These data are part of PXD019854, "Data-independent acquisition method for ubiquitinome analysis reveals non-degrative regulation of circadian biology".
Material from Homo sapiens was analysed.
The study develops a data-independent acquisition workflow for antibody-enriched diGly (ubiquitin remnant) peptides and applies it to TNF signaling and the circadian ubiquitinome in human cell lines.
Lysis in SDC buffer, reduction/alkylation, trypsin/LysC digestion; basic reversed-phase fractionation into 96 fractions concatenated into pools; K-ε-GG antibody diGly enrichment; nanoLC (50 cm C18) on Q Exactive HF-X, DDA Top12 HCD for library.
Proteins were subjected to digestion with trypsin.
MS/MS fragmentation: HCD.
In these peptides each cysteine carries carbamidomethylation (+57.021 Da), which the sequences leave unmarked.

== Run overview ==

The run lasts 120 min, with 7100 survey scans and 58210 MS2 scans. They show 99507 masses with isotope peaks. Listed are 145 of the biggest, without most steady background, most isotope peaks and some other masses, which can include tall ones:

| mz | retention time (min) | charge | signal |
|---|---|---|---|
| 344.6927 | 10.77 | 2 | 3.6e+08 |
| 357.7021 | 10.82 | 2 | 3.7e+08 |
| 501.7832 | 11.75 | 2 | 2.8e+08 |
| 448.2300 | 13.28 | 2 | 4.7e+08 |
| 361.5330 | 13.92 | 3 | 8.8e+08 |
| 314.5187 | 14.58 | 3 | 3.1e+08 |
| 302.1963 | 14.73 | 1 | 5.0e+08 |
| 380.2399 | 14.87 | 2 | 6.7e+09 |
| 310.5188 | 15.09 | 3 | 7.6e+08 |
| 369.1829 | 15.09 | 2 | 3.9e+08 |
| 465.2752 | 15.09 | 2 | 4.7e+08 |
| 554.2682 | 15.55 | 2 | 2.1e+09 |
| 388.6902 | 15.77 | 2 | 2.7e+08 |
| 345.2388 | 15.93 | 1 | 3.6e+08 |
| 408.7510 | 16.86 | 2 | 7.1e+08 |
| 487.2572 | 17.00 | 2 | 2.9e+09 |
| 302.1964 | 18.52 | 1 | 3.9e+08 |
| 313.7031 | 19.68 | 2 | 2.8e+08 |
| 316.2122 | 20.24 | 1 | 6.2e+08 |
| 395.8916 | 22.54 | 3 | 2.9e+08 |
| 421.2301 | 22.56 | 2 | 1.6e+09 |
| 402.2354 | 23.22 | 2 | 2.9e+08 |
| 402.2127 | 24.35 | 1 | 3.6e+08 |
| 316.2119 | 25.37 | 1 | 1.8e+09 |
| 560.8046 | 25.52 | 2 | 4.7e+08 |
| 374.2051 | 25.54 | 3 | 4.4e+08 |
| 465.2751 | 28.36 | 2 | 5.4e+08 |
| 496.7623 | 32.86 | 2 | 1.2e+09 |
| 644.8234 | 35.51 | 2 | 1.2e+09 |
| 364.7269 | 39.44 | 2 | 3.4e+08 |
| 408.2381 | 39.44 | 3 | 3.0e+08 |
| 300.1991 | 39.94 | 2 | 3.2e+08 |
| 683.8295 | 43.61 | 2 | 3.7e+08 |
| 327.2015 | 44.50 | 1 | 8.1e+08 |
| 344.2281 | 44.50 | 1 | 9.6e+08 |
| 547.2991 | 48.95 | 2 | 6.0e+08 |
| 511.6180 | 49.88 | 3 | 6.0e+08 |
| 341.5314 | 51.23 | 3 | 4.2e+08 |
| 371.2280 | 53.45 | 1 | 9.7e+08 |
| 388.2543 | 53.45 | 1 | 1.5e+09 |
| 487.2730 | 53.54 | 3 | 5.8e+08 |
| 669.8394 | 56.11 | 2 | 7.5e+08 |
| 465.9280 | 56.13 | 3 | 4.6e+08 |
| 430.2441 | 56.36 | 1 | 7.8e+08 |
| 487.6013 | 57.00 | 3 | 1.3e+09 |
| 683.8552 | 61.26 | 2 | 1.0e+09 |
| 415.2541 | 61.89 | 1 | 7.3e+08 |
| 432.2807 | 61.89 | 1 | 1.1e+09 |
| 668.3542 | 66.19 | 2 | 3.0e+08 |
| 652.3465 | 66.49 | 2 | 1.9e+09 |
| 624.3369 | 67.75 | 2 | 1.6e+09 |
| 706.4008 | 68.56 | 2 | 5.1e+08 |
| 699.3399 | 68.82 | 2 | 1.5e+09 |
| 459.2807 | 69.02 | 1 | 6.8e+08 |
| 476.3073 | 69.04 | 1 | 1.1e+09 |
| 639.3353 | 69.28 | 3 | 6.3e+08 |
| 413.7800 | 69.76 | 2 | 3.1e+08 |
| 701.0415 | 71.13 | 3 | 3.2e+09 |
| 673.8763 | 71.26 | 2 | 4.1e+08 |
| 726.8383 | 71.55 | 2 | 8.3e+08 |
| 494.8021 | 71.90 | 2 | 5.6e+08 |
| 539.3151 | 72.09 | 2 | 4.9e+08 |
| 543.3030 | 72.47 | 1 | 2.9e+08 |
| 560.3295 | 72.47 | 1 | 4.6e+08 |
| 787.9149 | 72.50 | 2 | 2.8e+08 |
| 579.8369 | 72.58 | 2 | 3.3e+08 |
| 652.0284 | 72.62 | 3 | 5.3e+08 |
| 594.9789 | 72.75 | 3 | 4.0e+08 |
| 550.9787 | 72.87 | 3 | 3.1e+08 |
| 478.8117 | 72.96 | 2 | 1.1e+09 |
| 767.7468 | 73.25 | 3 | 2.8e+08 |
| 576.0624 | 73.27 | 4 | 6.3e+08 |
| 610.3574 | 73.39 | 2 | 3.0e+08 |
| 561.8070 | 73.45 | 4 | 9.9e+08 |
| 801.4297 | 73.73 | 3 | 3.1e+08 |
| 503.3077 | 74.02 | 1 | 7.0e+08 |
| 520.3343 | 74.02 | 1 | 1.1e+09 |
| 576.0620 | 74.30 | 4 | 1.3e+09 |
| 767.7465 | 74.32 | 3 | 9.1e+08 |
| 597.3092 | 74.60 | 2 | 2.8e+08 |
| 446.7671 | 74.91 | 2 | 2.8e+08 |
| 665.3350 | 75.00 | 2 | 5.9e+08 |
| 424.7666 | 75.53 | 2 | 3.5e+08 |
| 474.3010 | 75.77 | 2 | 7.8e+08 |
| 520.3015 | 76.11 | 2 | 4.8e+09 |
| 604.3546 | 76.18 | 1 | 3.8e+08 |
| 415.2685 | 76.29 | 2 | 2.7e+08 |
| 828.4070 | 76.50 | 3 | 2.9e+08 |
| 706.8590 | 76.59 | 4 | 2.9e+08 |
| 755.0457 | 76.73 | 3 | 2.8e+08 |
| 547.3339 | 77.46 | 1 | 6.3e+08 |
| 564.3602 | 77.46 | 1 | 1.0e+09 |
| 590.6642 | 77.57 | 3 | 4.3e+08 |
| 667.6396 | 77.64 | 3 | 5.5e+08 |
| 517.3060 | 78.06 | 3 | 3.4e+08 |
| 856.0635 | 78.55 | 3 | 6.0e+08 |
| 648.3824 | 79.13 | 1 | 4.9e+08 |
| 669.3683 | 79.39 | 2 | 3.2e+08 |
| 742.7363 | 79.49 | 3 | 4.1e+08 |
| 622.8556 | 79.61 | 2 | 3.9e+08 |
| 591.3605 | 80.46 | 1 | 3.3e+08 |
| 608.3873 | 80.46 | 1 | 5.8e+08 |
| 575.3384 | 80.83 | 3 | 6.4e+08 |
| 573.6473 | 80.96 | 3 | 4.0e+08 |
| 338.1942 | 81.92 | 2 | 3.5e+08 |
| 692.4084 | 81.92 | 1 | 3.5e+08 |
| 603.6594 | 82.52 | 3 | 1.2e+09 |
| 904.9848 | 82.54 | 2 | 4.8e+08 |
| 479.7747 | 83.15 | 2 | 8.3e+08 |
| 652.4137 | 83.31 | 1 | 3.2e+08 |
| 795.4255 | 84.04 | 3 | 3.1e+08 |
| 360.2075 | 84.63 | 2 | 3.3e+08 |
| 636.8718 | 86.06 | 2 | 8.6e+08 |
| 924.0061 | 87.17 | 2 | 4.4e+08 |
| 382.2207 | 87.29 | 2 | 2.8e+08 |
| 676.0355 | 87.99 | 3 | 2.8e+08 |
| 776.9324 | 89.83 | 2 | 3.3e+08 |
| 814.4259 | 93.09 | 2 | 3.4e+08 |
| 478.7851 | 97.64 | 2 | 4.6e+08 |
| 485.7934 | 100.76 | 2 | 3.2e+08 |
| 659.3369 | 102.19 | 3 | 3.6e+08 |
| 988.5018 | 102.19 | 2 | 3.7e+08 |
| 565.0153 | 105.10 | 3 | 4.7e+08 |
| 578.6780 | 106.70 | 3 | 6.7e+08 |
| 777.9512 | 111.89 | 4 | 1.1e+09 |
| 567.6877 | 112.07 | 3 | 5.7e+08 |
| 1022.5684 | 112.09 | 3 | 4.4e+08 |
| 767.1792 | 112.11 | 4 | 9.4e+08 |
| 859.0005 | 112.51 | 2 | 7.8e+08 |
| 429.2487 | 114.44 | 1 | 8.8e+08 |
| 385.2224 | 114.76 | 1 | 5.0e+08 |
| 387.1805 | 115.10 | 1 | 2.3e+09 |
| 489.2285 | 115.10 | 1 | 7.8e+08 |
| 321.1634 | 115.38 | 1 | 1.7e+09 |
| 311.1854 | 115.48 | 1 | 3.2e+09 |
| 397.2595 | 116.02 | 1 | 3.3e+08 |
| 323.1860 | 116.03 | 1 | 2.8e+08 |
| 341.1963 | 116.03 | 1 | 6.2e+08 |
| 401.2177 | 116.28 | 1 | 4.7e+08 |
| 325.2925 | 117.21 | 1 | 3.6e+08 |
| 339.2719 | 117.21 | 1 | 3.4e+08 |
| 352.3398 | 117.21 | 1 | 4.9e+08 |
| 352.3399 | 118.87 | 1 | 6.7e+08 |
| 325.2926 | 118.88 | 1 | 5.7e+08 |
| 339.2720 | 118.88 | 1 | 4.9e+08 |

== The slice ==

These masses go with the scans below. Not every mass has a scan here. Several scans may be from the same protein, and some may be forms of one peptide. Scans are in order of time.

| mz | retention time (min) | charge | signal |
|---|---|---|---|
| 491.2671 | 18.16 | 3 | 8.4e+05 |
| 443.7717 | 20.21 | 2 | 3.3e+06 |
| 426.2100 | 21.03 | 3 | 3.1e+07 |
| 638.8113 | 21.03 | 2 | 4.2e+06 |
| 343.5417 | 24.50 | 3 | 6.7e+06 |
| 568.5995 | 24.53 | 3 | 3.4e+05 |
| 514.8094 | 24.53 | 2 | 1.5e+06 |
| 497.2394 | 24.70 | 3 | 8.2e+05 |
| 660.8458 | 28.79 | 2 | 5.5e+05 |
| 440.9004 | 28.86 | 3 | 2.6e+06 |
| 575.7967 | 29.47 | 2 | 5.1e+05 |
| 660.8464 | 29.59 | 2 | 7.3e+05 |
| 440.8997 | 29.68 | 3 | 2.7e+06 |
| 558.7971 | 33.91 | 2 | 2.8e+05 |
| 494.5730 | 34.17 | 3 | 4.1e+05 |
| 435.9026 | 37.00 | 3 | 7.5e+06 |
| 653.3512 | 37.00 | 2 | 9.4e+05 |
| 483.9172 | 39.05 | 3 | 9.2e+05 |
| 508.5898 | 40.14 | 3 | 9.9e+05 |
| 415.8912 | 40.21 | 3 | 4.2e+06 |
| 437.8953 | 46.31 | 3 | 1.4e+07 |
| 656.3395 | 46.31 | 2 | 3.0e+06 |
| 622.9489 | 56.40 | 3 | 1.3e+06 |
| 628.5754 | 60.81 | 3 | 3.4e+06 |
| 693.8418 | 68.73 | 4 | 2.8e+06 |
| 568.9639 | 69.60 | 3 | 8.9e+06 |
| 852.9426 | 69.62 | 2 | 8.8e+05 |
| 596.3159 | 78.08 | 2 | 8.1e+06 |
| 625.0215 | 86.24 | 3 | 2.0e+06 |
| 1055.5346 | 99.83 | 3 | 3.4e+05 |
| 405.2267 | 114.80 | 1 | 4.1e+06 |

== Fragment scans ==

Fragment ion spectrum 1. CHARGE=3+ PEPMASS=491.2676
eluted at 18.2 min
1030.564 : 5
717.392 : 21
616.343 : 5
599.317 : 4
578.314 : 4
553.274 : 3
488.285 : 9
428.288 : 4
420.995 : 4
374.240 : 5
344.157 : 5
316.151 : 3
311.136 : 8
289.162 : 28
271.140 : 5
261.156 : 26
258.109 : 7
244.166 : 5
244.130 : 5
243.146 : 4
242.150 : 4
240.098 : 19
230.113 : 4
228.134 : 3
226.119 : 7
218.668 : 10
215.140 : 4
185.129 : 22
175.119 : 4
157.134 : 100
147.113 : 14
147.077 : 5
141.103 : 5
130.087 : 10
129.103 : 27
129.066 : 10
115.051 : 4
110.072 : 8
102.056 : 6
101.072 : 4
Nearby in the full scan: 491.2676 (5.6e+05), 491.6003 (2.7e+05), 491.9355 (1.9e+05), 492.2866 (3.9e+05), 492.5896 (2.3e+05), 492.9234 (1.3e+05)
Putative peptide: AIEQAK[GG]TQNINK [confident]
What each peak is: 147.113 = y1, 261.156 = y2, 374.240 = y3, 488.285 = y4, 616.343 = y5, 717.392 = y6, 1030.564 = y8, 185.129 = b2, 129.103 = y1-H2O, 130.087 = y1-NH3, 243.146 = y2-H2O, 244.130 = y2-NH3, 599.317 = y5-NH3, 157.134 = a2, 228.134 = internal NI, 230.113 = internal TQ, 240.098 = internal EQ-H2O, 258.109 = internal EQ, 344.157 = internal TQN, 101.072 = Q immonium, 102.056 = E immonium

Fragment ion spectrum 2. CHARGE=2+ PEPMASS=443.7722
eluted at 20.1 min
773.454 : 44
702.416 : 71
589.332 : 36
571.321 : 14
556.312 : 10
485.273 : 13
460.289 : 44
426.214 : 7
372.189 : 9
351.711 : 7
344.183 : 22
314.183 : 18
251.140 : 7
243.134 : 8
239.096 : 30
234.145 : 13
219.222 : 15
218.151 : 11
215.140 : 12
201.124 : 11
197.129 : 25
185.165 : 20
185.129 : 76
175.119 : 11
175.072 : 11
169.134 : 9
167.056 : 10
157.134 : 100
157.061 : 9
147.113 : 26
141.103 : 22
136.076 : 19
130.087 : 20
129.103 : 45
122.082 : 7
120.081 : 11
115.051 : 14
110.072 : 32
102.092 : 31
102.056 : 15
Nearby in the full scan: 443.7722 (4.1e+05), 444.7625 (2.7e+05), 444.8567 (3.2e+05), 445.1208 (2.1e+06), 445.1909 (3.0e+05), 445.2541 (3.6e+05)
Putative peptide: LALEK[GG]AK [confident]
What each peak is: 147.113 = y1, 218.151 = y2, 460.289 = y3, 589.332 = y4, 702.416 = y5, 351.711 = y5^2+, 773.454 = y6, 185.129 = b2, 129.103 = y1-H2O, 130.087 = y1-NH3, 201.124 = y2-NH3, 571.321 = y4-H2O, 157.134 = a2, 215.140 = internal LE-CO, 243.134 = internal LE, 314.183 = internal K[GG]A, 372.189 = internal EK[GG], 485.273 = internal LEK[GG], 556.312 = internal ALEK[GG], 102.056 = E immonium

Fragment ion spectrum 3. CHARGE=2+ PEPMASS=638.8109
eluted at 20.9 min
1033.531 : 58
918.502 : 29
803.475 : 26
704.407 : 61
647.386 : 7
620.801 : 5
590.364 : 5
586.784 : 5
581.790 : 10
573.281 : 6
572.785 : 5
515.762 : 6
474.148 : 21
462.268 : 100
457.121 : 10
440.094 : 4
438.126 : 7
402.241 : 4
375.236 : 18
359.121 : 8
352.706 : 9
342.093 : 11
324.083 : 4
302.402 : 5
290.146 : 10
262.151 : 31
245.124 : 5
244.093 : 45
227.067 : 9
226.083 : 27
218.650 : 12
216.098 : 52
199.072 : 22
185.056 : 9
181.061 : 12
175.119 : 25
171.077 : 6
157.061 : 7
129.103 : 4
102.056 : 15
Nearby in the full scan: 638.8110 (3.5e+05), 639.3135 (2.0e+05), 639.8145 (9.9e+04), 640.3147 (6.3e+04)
Putative peptide: NEDDVK[GG]SLSR [confident]
What each peak is: 175.119 = y1, 262.151 = y2, 375.236 = y3, 462.268 = y4, 704.407 = y5, 352.706 = y5^2+, 803.475 = y6, 402.241 = y6^2+, 918.502 = y7, 1033.531 = y8, 581.790 = y9^2+, 244.093 = b2, 359.121 = b3, 474.148 = b4, 245.124 = y2-NH3, 572.785 = y9-H2O^2+, 573.281 = y9-NH3^2+, 226.083 = b2-H2O, 227.067 = b2-NH3, 342.093 = b3-NH3, 457.121 = b4-NH3, 216.098 = a2, 102.056 = E immonium

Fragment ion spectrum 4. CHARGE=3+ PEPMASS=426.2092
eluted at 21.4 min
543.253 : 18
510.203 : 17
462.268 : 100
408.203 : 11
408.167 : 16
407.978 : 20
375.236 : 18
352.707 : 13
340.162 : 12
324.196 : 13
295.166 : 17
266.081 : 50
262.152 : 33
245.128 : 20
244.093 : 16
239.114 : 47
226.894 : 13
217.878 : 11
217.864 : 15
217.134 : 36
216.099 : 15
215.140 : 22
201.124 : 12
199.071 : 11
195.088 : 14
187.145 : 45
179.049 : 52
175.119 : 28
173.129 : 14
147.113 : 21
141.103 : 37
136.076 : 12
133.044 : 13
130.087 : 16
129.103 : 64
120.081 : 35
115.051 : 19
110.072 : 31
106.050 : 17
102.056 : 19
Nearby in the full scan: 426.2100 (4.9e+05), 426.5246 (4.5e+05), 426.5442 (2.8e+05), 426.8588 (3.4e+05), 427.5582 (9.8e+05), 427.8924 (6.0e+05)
Same neutral mass as scan 3, at another charge and at about the same time. The peaks in common include scan 3's b2, y1, y2, y3, y4 and y5^2+.
Putative peptide: NEDDVK[GG]SLSR [confident]
What each peak is: 175.119 = y1, 262.152 = y2, 375.236 = y3, 462.268 = y4, 352.707 = y5^2+, 244.093 = b2, 245.128 = y2-NH3, 216.099 = a2, 102.056 = E immonium

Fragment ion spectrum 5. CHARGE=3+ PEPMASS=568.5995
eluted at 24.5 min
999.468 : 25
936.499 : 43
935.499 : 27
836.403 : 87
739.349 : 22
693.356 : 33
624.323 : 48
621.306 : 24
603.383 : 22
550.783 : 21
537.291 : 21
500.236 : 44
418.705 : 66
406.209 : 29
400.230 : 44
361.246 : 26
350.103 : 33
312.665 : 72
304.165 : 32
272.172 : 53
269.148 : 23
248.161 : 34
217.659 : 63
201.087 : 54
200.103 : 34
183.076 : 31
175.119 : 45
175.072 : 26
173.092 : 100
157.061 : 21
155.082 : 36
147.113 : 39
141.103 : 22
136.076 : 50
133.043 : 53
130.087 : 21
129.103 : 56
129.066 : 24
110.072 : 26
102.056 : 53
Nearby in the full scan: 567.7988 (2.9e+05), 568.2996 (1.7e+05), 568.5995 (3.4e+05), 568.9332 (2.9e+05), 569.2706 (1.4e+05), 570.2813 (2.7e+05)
Putative peptide: DSM[Oxidation]LK[GG]YPDSHQPR [confident]
What each peak is: 175.119 = y1, 272.172 = y2, 400.230 = y3, 537.291 = y4, 269.148 = y4^2+, 624.323 = y5, 312.665 = y5^2+, 739.349 = y6, 836.403 = y7, 418.705 = y7^2+, 999.468 = y8, 500.236 = y8^2+, 621.306 = y9^2+, 350.103 = b3, 175.072 = a2, 406.209 = internal K[GG]Y, 110.072 = H immonium, 136.076 = Y immonium

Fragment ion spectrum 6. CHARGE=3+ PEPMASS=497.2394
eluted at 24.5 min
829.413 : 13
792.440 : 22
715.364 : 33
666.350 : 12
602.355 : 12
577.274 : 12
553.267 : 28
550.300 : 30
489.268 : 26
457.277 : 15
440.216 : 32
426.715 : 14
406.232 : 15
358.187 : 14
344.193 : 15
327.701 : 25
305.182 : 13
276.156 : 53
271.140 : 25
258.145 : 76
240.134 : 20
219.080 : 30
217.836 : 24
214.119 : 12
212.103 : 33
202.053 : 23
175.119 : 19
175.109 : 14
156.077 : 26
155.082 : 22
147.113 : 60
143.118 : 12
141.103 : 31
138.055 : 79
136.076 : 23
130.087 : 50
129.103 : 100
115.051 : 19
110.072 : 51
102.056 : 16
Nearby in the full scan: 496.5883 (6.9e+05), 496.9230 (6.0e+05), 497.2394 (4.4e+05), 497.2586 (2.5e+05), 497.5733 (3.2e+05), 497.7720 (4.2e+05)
Putative peptide: AM[Oxidation]AEK[GG]YIM[Oxidation]TSAK [confident]
What each peak is: 147.113 = y1, 305.182 = y3, 406.232 = y4, 553.267 = y5, 666.350 = y6, 829.413 = y7, 219.080 = b2, 129.103 = y1-H2O, 130.087 = y1-NH3, 489.268 = y5-CH4SO, 602.355 = y6-CH4SO, 155.082 = b2-CH4SO, 102.056 = E immonium, 136.076 = Y immonium

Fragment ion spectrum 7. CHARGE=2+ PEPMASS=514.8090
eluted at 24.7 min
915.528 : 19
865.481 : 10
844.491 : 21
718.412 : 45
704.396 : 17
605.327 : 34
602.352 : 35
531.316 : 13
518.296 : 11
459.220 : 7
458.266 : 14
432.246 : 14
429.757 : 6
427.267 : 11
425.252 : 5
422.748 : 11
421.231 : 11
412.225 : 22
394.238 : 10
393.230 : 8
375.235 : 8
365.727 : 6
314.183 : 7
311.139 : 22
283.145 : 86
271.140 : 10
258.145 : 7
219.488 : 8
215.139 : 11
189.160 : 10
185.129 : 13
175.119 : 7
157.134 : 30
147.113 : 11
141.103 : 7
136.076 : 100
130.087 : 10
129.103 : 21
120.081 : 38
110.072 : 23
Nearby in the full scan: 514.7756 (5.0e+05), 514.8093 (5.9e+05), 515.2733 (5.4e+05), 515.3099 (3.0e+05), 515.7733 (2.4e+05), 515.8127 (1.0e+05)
Putative peptide: LAK[GG]NLVEK [fairly confident]; alternatively IAK[GG]NLVEK [doubtful]
What each peak is (top candidate): 147.113 = y1, 602.352 = y5, 844.491 = y6, 422.748 = y6^2+, 915.528 = y7, 458.266 = y7^2+, 185.129 = b2, 427.267 = b3, 129.103 = y1-H2O, 130.087 = y1-NH3, 258.145 = y2-H2O, 865.481 = b7-NH3, 157.134 = a2

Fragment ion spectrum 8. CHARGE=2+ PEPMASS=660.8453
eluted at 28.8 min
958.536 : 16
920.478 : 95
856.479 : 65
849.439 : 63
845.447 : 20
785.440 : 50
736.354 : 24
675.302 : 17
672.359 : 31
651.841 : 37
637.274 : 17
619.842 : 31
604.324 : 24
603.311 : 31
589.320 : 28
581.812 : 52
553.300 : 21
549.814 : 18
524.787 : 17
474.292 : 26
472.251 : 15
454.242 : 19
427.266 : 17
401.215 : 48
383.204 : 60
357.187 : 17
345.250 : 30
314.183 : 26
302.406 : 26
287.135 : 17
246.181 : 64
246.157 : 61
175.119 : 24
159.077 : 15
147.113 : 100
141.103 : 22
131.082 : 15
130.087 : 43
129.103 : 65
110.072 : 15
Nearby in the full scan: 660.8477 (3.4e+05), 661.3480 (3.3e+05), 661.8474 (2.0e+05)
Putative peptide: GTK[GG]ALM[Oxidation]DEVVK [confident]
What each peak is: 147.113 = y1, 246.181 = y2, 345.250 = y3, 474.292 = y4, 589.320 = y5, 736.354 = y6, 849.439 = y7, 920.478 = y8, 581.812 = y9^2+, 159.077 = b2, 401.215 = b3, 472.251 = b4, 129.103 = y1-H2O, 130.087 = y1-NH3, 672.359 = y6-CH4SO, 785.440 = y7-CH4SO, 856.479 = y8-CH4SO, 549.814 = y9-CH4SO^2+, 383.204 = b3-H2O, 454.242 = b4-H2O, 131.082 = a2, 651.841 = p-H2O^2+, 314.183 = internal K[GG]A, 427.266 = internal K[GG]AL

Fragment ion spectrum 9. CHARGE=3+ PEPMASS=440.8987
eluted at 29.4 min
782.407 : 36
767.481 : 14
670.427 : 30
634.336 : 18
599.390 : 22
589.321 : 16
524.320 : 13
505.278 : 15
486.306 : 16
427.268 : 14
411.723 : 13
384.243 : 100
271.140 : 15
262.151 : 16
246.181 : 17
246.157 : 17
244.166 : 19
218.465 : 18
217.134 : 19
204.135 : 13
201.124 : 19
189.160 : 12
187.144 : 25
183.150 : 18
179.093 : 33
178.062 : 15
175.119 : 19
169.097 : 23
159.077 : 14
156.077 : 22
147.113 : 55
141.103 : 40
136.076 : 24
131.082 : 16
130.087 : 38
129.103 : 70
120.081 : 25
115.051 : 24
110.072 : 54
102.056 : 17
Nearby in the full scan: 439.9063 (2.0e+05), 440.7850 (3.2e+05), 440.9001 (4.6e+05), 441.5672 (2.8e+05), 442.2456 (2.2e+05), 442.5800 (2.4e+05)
The same neutral mass as scan 8, at another charge. Shared peaks include scan 8's b2, y1, y2 and y5.
Putative peptide: GTK[GG]ALM[Oxidation]DEVVK [fairly confident]
What each peak is: 147.113 = y1, 246.181 = y2, 589.321 = y5, 159.077 = b2, 129.103 = y1-H2O, 130.087 = y1-NH3, 131.082 = a2, 102.056 = E immonium

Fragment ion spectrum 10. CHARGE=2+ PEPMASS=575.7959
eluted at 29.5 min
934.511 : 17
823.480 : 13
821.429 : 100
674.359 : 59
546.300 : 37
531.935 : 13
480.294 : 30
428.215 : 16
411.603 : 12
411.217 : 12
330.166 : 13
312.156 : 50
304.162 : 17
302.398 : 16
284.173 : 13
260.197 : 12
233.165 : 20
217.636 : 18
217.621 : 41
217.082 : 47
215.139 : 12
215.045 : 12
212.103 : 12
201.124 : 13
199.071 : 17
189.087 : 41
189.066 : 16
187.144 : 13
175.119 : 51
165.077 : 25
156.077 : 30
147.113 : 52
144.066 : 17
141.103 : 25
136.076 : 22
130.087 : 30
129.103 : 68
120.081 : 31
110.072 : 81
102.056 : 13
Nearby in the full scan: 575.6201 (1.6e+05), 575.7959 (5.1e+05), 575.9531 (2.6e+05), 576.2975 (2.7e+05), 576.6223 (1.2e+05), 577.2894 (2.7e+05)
Putative peptide: DTIFQK[GG]ER [confident]
What each peak is: 175.119 = y1, 304.162 = y2, 546.300 = y3, 674.359 = y4, 821.429 = y5, 411.217 = y5^2+, 934.511 = y6, 217.082 = b2, 330.166 = b3, 199.071 = b2-H2O, 312.156 = b3-H2O, 189.087 = a2, 187.144 = internal TI-CO, 215.139 = internal TI, 102.056 = E immonium, 120.081 = F immonium

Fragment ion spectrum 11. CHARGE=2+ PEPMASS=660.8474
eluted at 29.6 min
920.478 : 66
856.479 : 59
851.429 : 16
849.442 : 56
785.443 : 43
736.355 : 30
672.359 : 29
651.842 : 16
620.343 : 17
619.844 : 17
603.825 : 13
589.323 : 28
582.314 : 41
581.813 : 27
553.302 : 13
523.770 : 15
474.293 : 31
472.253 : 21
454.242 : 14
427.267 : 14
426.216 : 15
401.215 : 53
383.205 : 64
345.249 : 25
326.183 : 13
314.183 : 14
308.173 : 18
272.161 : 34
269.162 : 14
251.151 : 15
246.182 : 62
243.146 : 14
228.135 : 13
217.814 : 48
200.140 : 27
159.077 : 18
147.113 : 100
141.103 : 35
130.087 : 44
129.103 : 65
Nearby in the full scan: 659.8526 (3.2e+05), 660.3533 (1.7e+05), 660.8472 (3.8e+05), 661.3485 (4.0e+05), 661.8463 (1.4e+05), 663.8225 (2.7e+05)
Same precursor as scan 8. Recurring here: that scan's y2, y3, y4, y5, y6, y7, y8 and y9^2+.
Putative peptide: GTK[GG]ALM[Oxidation]DEVVK [confident]
What each peak is: 147.113 = y1, 246.182 = y2, 345.249 = y3, 474.293 = y4, 589.323 = y5, 736.355 = y6, 849.442 = y7, 920.478 = y8, 581.813 = y9^2+, 159.077 = b2, 401.215 = b3, 472.253 = b4, 129.103 = y1-H2O, 130.087 = y1-NH3, 672.359 = y6-CH4SO, 785.443 = y7-CH4SO, 856.479 = y8-CH4SO, 383.205 = b3-H2O, 454.242 = b4-H2O, 651.842 = p-H2O^2+, 314.183 = internal K[GG]A, 427.267 = internal K[GG]AL

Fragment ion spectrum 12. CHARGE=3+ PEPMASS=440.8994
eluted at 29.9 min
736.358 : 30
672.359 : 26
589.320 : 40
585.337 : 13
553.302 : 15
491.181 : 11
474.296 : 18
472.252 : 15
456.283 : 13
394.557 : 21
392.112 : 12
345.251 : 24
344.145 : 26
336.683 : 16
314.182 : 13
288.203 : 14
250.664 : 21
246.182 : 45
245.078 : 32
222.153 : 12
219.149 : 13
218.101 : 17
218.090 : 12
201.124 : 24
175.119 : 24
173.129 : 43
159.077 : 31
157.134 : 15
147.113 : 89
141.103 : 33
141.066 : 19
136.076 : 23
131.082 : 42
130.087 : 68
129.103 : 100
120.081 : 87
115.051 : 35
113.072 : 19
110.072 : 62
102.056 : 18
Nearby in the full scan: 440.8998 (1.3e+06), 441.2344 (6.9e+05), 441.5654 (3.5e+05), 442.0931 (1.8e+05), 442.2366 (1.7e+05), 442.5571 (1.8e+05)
The same neutral mass as scan 8, at another charge. Recurring here: scan 8's b2, b4, y1, y2, y3, y4, y5 and y6.
Putative peptide: GTK[GG]ALM[Oxidation]DEVVK [confident]
What each peak is: 147.113 = y1, 246.182 = y2, 345.251 = y3, 173.129 = y3^2+, 474.296 = y4, 589.320 = y5, 736.358 = y6, 159.077 = b2, 472.252 = b4, 585.337 = b5, 129.103 = y1-H2O, 130.087 = y1-NH3, 456.283 = y4-H2O, 672.359 = y6-CH4SO, 141.066 = b2-H2O, 131.082 = a2, 245.078 = internal DE, 314.182 = internal K[GG]A, 344.145 = internal DEV, 392.112 = internal M[Oxidation]DE, 491.181 = internal M[Oxidation]DEV, 102.056 = E immonium

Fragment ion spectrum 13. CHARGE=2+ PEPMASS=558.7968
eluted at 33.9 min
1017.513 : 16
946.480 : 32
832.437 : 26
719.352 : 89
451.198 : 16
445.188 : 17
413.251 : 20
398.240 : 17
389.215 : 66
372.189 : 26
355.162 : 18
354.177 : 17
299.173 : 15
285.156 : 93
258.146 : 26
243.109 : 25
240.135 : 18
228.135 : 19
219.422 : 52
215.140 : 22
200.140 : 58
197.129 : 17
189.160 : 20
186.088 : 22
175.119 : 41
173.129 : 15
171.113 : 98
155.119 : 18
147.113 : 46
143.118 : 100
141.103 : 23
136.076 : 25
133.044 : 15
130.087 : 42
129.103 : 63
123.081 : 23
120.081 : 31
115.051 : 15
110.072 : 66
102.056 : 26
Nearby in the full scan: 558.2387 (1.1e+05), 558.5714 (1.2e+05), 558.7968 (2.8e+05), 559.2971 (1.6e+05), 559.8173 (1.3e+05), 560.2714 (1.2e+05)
Putative peptide: VANLCGINQK [confident]
What each peak is: 147.113 = y1, 389.215 = y3, 719.352 = y6, 832.437 = y7, 946.480 = y8, 1017.513 = y9, 171.113 = b2, 285.156 = b3, 398.240 = b4, 129.103 = y1-H2O, 130.087 = y1-NH3, 258.146 = y2-NH3, 372.189 = y3-NH3, 143.118 = a2, 186.088 = internal AN, 200.140 = internal NL-CO, 228.135 = internal NL, 243.109 = internal NQ, 299.173 = internal ANL, 445.188 = internal NLCG, 133.044 = C(cam) immonium

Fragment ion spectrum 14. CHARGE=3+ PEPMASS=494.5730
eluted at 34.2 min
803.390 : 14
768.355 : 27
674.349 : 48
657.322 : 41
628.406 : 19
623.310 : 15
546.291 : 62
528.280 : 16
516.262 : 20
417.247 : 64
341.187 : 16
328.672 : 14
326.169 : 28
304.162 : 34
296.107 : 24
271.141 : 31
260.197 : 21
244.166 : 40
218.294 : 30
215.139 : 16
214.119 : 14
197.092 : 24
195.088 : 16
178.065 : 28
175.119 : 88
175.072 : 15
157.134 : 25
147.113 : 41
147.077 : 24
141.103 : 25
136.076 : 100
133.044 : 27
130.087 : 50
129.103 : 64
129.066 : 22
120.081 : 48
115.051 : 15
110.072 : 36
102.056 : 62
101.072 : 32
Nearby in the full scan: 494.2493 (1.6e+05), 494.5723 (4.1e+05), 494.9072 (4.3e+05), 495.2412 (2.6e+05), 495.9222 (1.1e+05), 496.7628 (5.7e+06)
Putative peptide: LK[GG]CYEQELER [confident]
What each peak is: 175.119 = y1, 304.162 = y2, 417.247 = y3, 546.291 = y4, 674.349 = y5, 803.390 = y6, 516.262 = b3, 528.280 = y4-H2O, 657.322 = y5-NH3, 328.672 = y5-H2O^2+, 101.072 = Q immonium, 102.056 = E immonium, 133.044 = C(cam) immonium, 136.076 = Y immonium

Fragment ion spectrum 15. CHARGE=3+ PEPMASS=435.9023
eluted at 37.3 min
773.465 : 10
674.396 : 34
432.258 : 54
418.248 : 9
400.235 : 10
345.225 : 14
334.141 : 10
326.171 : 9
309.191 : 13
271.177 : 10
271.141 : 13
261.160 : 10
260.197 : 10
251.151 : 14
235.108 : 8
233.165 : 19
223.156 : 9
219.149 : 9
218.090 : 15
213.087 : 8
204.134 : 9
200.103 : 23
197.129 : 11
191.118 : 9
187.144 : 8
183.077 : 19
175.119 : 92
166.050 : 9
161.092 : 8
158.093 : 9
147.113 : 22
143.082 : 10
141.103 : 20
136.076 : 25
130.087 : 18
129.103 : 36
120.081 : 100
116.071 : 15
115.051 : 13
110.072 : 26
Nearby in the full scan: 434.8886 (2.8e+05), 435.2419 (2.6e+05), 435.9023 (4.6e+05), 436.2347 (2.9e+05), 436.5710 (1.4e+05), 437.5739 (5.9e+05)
Putative peptide: AQADFVK[GG]SAVR [confident]
What each peak is: 175.119 = y1, 345.225 = y3, 432.258 = y4, 674.396 = y5, 773.465 = y6, 200.103 = b2, 271.141 = b3, 158.093 = y1-NH3, 183.077 = b2-NH3, 334.141 = internal ADF, 120.081 = F immonium

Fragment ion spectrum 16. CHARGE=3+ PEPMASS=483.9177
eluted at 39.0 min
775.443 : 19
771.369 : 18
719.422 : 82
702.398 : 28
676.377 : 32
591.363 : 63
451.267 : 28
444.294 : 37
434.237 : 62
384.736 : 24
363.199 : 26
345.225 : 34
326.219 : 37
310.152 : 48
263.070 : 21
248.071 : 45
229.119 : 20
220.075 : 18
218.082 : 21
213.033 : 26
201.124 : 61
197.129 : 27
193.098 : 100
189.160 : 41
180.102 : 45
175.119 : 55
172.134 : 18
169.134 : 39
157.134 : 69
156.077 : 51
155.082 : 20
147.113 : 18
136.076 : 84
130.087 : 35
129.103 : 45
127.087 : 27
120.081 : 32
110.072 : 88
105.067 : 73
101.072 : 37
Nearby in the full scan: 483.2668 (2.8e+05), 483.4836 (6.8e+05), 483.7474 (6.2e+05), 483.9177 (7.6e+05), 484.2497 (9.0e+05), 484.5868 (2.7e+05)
Putative peptide: ALM[Oxidation]DEVVK[GG]ATSR [fairly confident]
What each peak is: 175.119 = y1, 363.199 = y3, 434.237 = y4, 676.377 = y5, 775.443 = y6, 157.134 = a2
Apparently also in the isolation window: SCQFVAVR (2+, m/z 483.75): 248.071 = b2, 345.225 = y3, 444.294 = y4, 591.363 = y5, 719.422 = y6

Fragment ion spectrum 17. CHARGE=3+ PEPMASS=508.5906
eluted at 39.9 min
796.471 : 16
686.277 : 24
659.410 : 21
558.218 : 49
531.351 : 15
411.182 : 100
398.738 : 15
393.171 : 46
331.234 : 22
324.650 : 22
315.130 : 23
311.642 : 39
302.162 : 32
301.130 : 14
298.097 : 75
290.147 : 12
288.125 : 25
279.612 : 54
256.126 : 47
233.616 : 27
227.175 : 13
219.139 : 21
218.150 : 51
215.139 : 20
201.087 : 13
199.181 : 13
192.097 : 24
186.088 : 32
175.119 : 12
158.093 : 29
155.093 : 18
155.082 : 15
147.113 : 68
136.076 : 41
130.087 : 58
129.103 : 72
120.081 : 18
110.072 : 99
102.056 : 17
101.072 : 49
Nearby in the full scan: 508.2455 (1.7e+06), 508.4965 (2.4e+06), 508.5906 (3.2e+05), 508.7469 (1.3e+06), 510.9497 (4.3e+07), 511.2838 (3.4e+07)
Putative peptide: unknown
Several fragments fit a peptide of similar m/z: HCIM[Oxidation]QANAEYHQSILAK (4+, m/z 508.25): 147.113 = y1, 218.150 = y2, 298.097 = b2, 331.234 = y3, 411.182 = b3, 531.351 = y5, 558.218 = b4, 659.410 = y6, 686.277 = b5, 796.471 = y7

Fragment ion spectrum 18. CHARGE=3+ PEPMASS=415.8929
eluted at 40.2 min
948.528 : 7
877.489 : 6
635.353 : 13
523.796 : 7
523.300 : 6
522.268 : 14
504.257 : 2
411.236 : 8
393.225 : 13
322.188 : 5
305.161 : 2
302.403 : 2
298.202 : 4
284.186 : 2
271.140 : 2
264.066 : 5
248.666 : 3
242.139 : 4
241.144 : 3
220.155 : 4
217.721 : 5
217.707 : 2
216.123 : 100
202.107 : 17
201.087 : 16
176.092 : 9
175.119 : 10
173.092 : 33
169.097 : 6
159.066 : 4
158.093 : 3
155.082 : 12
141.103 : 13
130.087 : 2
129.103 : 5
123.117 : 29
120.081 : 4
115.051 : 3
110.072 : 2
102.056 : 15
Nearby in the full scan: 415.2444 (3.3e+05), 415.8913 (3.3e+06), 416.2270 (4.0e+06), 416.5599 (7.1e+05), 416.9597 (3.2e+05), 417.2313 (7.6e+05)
Putative peptide: AEPAK[GG]IEAFR [confident]
What each peak is: 175.119 = y1, 322.188 = y2, 393.225 = y3, 522.268 = y4, 635.353 = y5, 877.489 = y6, 948.528 = y7, 201.087 = b2, 158.093 = y1-NH3, 305.161 = y2-NH3, 504.257 = y4-H2O, 173.092 = a2, 411.236 = internal PAK[GG], 102.056 = E immonium, 120.081 = F immonium

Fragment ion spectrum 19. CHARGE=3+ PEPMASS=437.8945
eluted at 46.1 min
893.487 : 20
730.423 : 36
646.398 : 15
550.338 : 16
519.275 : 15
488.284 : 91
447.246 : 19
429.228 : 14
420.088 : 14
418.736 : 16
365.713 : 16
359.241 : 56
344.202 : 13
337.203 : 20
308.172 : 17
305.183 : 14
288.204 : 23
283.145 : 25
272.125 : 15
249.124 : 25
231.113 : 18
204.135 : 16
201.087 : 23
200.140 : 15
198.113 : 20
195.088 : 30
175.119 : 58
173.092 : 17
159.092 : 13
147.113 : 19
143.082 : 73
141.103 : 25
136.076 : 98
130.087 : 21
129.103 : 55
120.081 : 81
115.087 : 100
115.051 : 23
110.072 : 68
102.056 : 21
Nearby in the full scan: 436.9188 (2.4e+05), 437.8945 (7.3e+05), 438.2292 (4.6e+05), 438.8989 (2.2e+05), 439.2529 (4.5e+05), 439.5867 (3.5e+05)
Putative peptide: AAEFYK[GG]EALR [confident]
What each peak is: 175.119 = y1, 288.204 = y2, 359.241 = y3, 488.284 = y4, 730.423 = y5, 365.713 = y5^2+, 893.487 = y6, 447.246 = y6^2+, 143.082 = b2, 272.125 = b3, 115.087 = a2, 173.092 = internal AE-CO, 201.087 = internal AE, 102.056 = E immonium, 120.081 = F immonium, 136.076 = Y immonium

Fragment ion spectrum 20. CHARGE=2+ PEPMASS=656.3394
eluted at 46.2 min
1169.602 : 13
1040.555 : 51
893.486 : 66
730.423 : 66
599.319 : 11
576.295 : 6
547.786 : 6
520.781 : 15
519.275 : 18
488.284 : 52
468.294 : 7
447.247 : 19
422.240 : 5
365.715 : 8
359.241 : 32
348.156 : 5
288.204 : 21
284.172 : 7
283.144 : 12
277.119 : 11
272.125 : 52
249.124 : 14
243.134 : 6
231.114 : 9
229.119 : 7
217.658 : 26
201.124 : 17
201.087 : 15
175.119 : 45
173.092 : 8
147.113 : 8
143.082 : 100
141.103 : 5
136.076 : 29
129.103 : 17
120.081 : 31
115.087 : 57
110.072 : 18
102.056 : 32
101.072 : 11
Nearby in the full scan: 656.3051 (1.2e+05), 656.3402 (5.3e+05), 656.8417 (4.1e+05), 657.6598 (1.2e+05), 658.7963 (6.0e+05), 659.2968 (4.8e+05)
Same neutral mass as scan 19, at another charge and at about the same time. Shared peaks include that scan's y1, y2, y3, y4, y5, y5^2+, y6 and y6^2+.
Putative peptide: AAEFYK[GG]EALR [confident]
What each peak is: 175.119 = y1, 288.204 = y2, 359.241 = y3, 488.284 = y4, 730.423 = y5, 365.715 = y5^2+, 893.486 = y6, 447.247 = y6^2+, 1040.555 = y7, 520.781 = y7^2+, 1169.602 = y8, 143.082 = b2, 272.125 = b3, 576.295 = y8-H2O^2+, 115.087 = a2, 173.092 = internal AE-CO, 201.087 = internal AE, 249.124 = internal EF-CO, 277.119 = internal EF, 348.156 = internal AEF, 102.056 = E immonium, 120.081 = F immonium, 136.076 = Y immonium

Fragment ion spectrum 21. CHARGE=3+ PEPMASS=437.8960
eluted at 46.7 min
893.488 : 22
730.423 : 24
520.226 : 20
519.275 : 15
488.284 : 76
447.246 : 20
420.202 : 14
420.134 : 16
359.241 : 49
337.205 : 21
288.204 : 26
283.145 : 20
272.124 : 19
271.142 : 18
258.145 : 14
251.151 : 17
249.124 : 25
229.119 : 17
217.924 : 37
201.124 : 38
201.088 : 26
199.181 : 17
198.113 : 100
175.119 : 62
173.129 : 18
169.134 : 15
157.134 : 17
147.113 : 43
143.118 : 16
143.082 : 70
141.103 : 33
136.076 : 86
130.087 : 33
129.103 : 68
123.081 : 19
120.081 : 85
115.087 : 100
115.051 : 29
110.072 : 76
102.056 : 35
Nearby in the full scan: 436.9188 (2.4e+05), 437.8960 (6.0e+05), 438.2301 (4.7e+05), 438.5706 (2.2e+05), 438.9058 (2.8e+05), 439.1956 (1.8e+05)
The same neutral mass as scan 20, at another charge and at about the same time. The peaks in common include that scan's b3, y1, y2, y3, y4, y5, y6 and y6^2+.
Putative peptide: AAEFYK[GG]EALR [confident]
What each peak is: 175.119 = y1, 288.204 = y2, 359.241 = y3, 488.284 = y4, 730.423 = y5, 893.488 = y6, 447.246 = y6^2+, 143.082 = b2, 272.124 = b3, 115.087 = a2, 201.088 = internal AE, 102.056 = E immonium, 120.081 = F immonium, 136.076 = Y immonium

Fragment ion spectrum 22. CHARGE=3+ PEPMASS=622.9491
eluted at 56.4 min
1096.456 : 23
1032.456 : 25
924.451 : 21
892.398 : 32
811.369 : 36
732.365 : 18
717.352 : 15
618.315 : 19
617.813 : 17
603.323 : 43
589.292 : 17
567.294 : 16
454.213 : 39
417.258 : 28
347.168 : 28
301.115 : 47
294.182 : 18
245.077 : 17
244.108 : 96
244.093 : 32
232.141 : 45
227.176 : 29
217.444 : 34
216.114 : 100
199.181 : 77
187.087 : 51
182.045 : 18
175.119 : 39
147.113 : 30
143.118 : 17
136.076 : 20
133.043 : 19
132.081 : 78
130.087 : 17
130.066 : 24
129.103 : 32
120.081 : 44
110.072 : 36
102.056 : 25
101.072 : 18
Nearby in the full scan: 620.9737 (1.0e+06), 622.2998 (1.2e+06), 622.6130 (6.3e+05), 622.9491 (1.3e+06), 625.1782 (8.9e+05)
Putative peptide: not identified

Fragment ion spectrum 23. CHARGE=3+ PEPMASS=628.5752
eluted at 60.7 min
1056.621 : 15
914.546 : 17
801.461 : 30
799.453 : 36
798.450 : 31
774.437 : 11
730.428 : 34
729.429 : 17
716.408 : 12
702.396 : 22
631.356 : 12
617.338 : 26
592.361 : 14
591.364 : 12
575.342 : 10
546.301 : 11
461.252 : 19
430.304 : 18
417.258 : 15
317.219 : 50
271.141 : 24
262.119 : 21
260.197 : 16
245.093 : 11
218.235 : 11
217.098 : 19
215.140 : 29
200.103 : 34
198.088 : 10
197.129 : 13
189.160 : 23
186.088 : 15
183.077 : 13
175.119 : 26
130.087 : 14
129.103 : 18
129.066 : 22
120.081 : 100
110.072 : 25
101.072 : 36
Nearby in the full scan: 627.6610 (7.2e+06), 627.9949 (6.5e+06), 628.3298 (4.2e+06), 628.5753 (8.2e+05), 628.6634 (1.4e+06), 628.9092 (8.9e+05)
Putative peptide: unassigned
Several fragments fit a peptide of similar m/z: AQAALAVNISAAR (2+, m/z 628.36): 175.119 = y1, 200.103 = b2, 271.141 = b3, 631.356 = y6, 801.461 = y8, 914.546 = y9, 1056.621 = y11

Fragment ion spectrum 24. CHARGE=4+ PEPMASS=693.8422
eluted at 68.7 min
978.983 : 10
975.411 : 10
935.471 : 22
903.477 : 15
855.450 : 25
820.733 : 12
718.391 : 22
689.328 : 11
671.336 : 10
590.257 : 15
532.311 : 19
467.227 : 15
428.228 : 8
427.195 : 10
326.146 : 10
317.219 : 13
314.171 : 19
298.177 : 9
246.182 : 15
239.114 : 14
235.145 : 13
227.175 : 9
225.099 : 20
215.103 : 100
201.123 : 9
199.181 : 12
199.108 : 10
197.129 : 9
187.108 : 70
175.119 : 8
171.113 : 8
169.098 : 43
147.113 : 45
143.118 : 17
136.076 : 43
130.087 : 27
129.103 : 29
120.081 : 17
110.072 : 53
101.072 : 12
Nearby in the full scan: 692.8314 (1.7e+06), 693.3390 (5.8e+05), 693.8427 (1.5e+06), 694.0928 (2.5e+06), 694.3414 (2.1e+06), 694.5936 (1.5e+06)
Putative peptide: VDVYTTHSPAGTSVQNM[Oxidation]LHWSQAVK [fairly confident]
What each peak is: 147.113 = y1, 246.182 = y2, 317.219 = y3, 532.311 = y5, 718.391 = y6, 855.450 = y7, 428.228 = y7^2+, 935.471 = y17^2+, 978.983 = y18^2+, 215.103 = b2, 314.171 = b3, 129.103 = y1-H2O, 130.087 = y1-NH3, 903.477 = y17-CH4SO^2+, 187.108 = a2, 143.118 = internal AV-CO, 169.098 = internal PA, 171.113 = internal AV, 225.099 = internal HS, 239.114 = internal TH, 326.146 = internal THS, 427.195 = internal TTHS, 101.072 = Q immonium, 110.072 = H immonium, 136.076 = Y immonium

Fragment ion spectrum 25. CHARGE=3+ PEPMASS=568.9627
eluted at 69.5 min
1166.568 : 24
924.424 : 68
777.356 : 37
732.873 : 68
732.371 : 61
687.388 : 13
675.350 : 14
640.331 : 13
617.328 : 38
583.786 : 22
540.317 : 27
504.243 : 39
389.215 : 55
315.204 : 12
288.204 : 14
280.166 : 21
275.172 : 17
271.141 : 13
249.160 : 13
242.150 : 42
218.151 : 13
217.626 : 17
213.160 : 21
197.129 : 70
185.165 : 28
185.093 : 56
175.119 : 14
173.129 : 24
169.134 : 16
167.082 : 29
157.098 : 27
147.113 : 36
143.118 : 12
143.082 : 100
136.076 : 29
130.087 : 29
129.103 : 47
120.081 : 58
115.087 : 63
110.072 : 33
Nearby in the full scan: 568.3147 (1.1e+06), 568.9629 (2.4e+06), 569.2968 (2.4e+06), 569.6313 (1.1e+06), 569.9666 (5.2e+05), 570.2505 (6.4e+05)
Putative peptide: AAVPSIK[GG]FCLDNGAK [confident]
What each peak is: 147.113 = y1, 218.151 = y2, 275.172 = y3, 389.215 = y4, 504.243 = y5, 617.328 = y6, 777.356 = y7, 924.424 = y8, 1166.568 = y9, 583.786 = y9^2+, 640.331 = y10^2+, 732.371 = y12^2+, 143.082 = b2, 242.150 = b3, 129.103 = y1-H2O, 130.087 = y1-NH3, 115.087 = a2, 157.098 = internal PS-CO, 167.082 = internal PS-H2O, 169.134 = internal VP-CO, 185.093 = internal PS, 197.129 = internal VP, 540.317 = internal PSIK[GG], 687.388 = internal PSIK[GG]F, 120.081 = F immonium, 732.873 = y12^2+ isotope

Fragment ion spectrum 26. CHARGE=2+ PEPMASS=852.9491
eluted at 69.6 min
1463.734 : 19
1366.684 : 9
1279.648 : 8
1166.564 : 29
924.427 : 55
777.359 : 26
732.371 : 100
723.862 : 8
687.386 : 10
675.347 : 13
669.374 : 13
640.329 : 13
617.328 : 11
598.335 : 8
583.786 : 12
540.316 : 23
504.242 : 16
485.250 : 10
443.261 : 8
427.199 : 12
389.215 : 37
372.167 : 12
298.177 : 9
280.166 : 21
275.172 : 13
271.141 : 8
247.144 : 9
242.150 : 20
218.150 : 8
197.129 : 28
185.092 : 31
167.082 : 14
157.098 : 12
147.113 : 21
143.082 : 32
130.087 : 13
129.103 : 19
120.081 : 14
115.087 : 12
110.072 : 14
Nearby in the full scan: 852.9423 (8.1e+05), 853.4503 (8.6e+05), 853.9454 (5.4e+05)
The same neutral mass as scan 25, in a different charge state and at about the same time. Shared peaks include that scan's y5, y6, y7, y8, y9, y9^2+, y10^2+ and y12^2+.
Putative peptide: AAVPSIK[GG]FCLDNGAK [fairly confident]
What each peak is: 147.113 = y1, 218.150 = y2, 275.172 = y3, 389.215 = y4, 504.242 = y5, 617.328 = y6, 777.359 = y7, 924.427 = y8, 1166.564 = y9, 583.786 = y9^2+, 1279.648 = y10, 640.329 = y10^2+, 1366.684 = y11, 1463.734 = y12, 732.371 = y12^2+, 143.082 = b2, 242.150 = b3, 129.103 = y1-H2O, 130.087 = y1-NH3, 723.862 = y12-NH3^2+, 115.087 = a2, 157.098 = internal PS-CO, 167.082 = internal PS-H2O, 185.092 = internal PS, 197.129 = internal VP, 280.166 = internal PSI-H2O, 298.177 = internal PSI, 443.261 = internal SIK[GG], 540.316 = internal PSIK[GG], 687.386 = internal PSIK[GG]F, 120.081 = F immonium

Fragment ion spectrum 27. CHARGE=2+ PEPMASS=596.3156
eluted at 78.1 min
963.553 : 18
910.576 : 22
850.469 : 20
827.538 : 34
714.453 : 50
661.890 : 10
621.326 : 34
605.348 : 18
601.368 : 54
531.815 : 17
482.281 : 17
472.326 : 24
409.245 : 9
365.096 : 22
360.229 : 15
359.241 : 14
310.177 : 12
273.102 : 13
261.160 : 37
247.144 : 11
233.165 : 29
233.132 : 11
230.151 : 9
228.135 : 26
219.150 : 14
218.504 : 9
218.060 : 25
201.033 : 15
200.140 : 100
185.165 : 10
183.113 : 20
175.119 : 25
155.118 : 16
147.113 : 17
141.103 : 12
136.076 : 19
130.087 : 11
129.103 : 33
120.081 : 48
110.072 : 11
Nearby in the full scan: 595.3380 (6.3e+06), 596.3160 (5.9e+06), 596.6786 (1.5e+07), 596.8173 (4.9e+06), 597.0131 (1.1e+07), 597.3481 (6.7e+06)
Putative peptide: GCM[Oxidation]LIELALR [confident]
What each peak is: 175.119 = y1, 359.241 = y3, 472.326 = y4, 601.368 = y5, 714.453 = y6, 827.538 = y7, 218.060 = b2, 365.096 = b3, 910.576 = y8-CH4SO

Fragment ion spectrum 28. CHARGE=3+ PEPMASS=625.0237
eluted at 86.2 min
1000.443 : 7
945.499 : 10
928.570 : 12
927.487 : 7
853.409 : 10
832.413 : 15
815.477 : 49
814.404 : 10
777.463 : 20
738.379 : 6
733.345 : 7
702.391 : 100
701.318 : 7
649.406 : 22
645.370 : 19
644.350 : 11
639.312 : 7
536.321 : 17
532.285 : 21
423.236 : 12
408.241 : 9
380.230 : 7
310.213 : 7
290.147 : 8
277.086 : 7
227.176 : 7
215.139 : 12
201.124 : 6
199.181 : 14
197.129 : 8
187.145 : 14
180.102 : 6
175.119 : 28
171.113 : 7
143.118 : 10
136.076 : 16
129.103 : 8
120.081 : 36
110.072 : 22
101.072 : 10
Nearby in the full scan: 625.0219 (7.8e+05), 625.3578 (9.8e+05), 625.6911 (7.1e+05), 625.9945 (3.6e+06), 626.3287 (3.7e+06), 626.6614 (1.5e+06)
Putative peptide: LTLM[Oxidation]EEVLLLGLK[GG]DR [confident]
What each peak is: 175.119 = y1, 290.147 = y2, 532.285 = y3, 645.370 = y4, 702.391 = y5, 815.477 = y6, 408.241 = y6^2+, 215.139 = b2, 733.345 = b6, 832.413 = b7, 945.499 = b8, 197.129 = b2-H2O, 310.213 = b3-H2O, 814.404 = b7-H2O, 927.487 = b8-H2O, 187.145 = a2, 143.118 = internal LG-CO, 171.113 = internal LG, 199.181 = internal LL-CO, 227.176 = internal LL, 277.086 = internal M[Oxidation]E
Apparently also in the isolation window: SAEHTLVDM[Oxidation]VQLLFTR (3+, m/z 625.99): 423.236 = y3, 536.321 = y4, 639.312 = b6, 649.406 = y5, 738.379 = b7, 777.463 = y6, 853.409 = b8, 1000.443 = b9

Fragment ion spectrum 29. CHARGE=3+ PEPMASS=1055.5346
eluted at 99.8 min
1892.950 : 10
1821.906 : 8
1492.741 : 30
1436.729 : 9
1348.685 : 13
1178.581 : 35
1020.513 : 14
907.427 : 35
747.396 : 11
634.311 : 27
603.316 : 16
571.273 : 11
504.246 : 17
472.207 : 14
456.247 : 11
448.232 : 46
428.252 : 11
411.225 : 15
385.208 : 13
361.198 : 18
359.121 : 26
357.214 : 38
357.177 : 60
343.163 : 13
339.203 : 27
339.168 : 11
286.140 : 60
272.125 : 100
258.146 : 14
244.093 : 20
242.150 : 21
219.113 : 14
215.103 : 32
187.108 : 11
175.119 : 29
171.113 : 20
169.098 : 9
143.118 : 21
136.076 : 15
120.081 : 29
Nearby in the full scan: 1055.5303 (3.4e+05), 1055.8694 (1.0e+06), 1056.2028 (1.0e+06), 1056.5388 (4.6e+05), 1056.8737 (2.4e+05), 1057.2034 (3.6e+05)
Putative peptide: VDGLAFVNEDIVASK[GG]GSGLGTICLWSWR [confident]
What each peak is: 175.119 = y1, 361.198 = y2, 448.232 = y3, 634.311 = y4, 747.396 = y5, 907.427 = y6, 1020.513 = y7, 1178.581 = y9, 1348.685 = y11, 1492.741 = y13, 1821.906 = y15, 1892.950 = y16, 215.103 = b2, 272.125 = b3, 385.208 = b4, 456.247 = b5, 603.316 = b6, 187.108 = a2, 357.214 = a4, 428.252 = a5, 143.118 = internal GL-CO, 171.113 = internal GL, 219.113 = internal AF, 242.150 = internal GLA, 244.093 = internal NE, 258.146 = internal VAS, 286.140 = internal DGL, 343.163 = internal VNE, 357.177 = internal DGLA, 359.121 = internal NED, 472.207 = internal NEDI, 120.081 = F immonium

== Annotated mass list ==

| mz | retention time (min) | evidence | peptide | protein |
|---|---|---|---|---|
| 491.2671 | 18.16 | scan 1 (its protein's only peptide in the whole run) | AIEQAK[GG]TQNINK | RNASEH1 (rests on one peptide) |
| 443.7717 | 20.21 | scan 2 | LALEK[GG]AK | IFT88 |
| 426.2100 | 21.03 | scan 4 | NEDDVK[GG]SLSR | MCL1 |
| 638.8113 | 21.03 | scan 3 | NEDDVK[GG]SLSR | MCL1 |
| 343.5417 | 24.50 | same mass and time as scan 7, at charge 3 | LAK[GG]NLVEK | GOLPH3 (or a close relative) |
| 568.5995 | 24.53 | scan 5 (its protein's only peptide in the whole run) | DSM[Oxidation]LK[GG]YPDSHQPR | HAX1 (rests on one peptide) |
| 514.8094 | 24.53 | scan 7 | LAK[GG]NLVEK | GOLPH3 (or a close relative) |
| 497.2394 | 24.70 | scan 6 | AM[Oxidation]AEK[GG]YIM[Oxidation]TSAK | IFT88 |
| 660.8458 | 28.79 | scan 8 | GTK[GG]ALM[Oxidation]DEVVK | PGK1 |
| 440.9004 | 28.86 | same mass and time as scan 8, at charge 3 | GTK[GG]ALM[Oxidation]DEVVK | PGK1 |
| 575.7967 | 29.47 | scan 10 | DTIFQK[GG]ER | PRKCD |
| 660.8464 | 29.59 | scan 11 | GTK[GG]ALM[Oxidation]DEVVK | PGK1 |
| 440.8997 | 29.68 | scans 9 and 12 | GTK[GG]ALM[Oxidation]DEVVK | PGK1 |
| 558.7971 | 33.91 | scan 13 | VANLCGINQK | PRKCD (or a close relative) |
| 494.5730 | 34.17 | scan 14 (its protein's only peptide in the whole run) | LK[GG]CYEQELER | OPHN1 (rests on one peptide) |
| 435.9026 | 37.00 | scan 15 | AQADFVK[GG]SAVR | LRWD1 |
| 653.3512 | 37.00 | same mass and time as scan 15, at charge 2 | AQADFVK[GG]SAVR | LRWD1 |
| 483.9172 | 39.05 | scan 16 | ALM[Oxidation]DEVVK[GG]ATSR | PGK1 |
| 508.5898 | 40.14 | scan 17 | unknown | - |
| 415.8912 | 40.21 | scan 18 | AEPAK[GG]IEAFR | PGK1 |
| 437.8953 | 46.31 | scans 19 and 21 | AAEFYK[GG]EALR | IFT88 |
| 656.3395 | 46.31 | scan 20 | AAEFYK[GG]EALR | IFT88 |
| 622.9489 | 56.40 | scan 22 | unknown | - |
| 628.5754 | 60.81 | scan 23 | unknown | - |
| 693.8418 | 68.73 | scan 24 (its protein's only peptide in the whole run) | VDVYTTHSPAGTSVQNM[Oxidation]LHWSQAVK | LIPA (rests on one peptide) |
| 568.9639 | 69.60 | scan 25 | AAVPSIK[GG]FCLDNGAK | PGK1 |
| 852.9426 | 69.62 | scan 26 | AAVPSIK[GG]FCLDNGAK | PGK1 |
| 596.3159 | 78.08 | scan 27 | GCM[Oxidation]LIELALR | GOLPH3 |
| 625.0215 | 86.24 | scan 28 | LTLM[Oxidation]EEVLLLGLK[GG]DR | GOLPH3 |
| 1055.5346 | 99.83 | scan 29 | VDGLAFVNEDIVASK[GG]GSGLGTICLWSWR | LRWD1 |
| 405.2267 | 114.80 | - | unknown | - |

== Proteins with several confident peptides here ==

- Scans 2, 6, 19, 20 and 21: 3 peptides of Intraflagellar transport protein 88 homolog (IFT88, Q13099). These scans cover residues 163-169, 373-384 and 503-512 of its 824 residues.
- Scans 7, 27 and 28: 3 peptides of Golgi phosphoprotein 3 (GOLPH3, Q9H4A6). These scans cover residues 60-74, 91-100 and 177-184 of its 298 residues. 1 of the peptides could also come from a close relative.
- Scans 8, 9, 11, 12, 16, 18, 25 and 26: 4 peptides of Phosphoglycerate kinase 1 (PGK1, P00558). These scans cover residues 42-56, 142-151 and 351-365 of its 417 residues.
- Scans 10 and 13: 2 peptides of Protein kinase C delta type (PRKCD, Q05655). These scans cover residues 217-224 and 276-285 of its 676 residues. 1 of the peptides could also come from a close relative.
- Scans 15 and 29: 2 peptides of Leucine-rich repeat and WD repeat-containing protein 1 (LRWD1, Q9UFC0). These scans cover residues 165-175 and 500-527 of its 647 residues.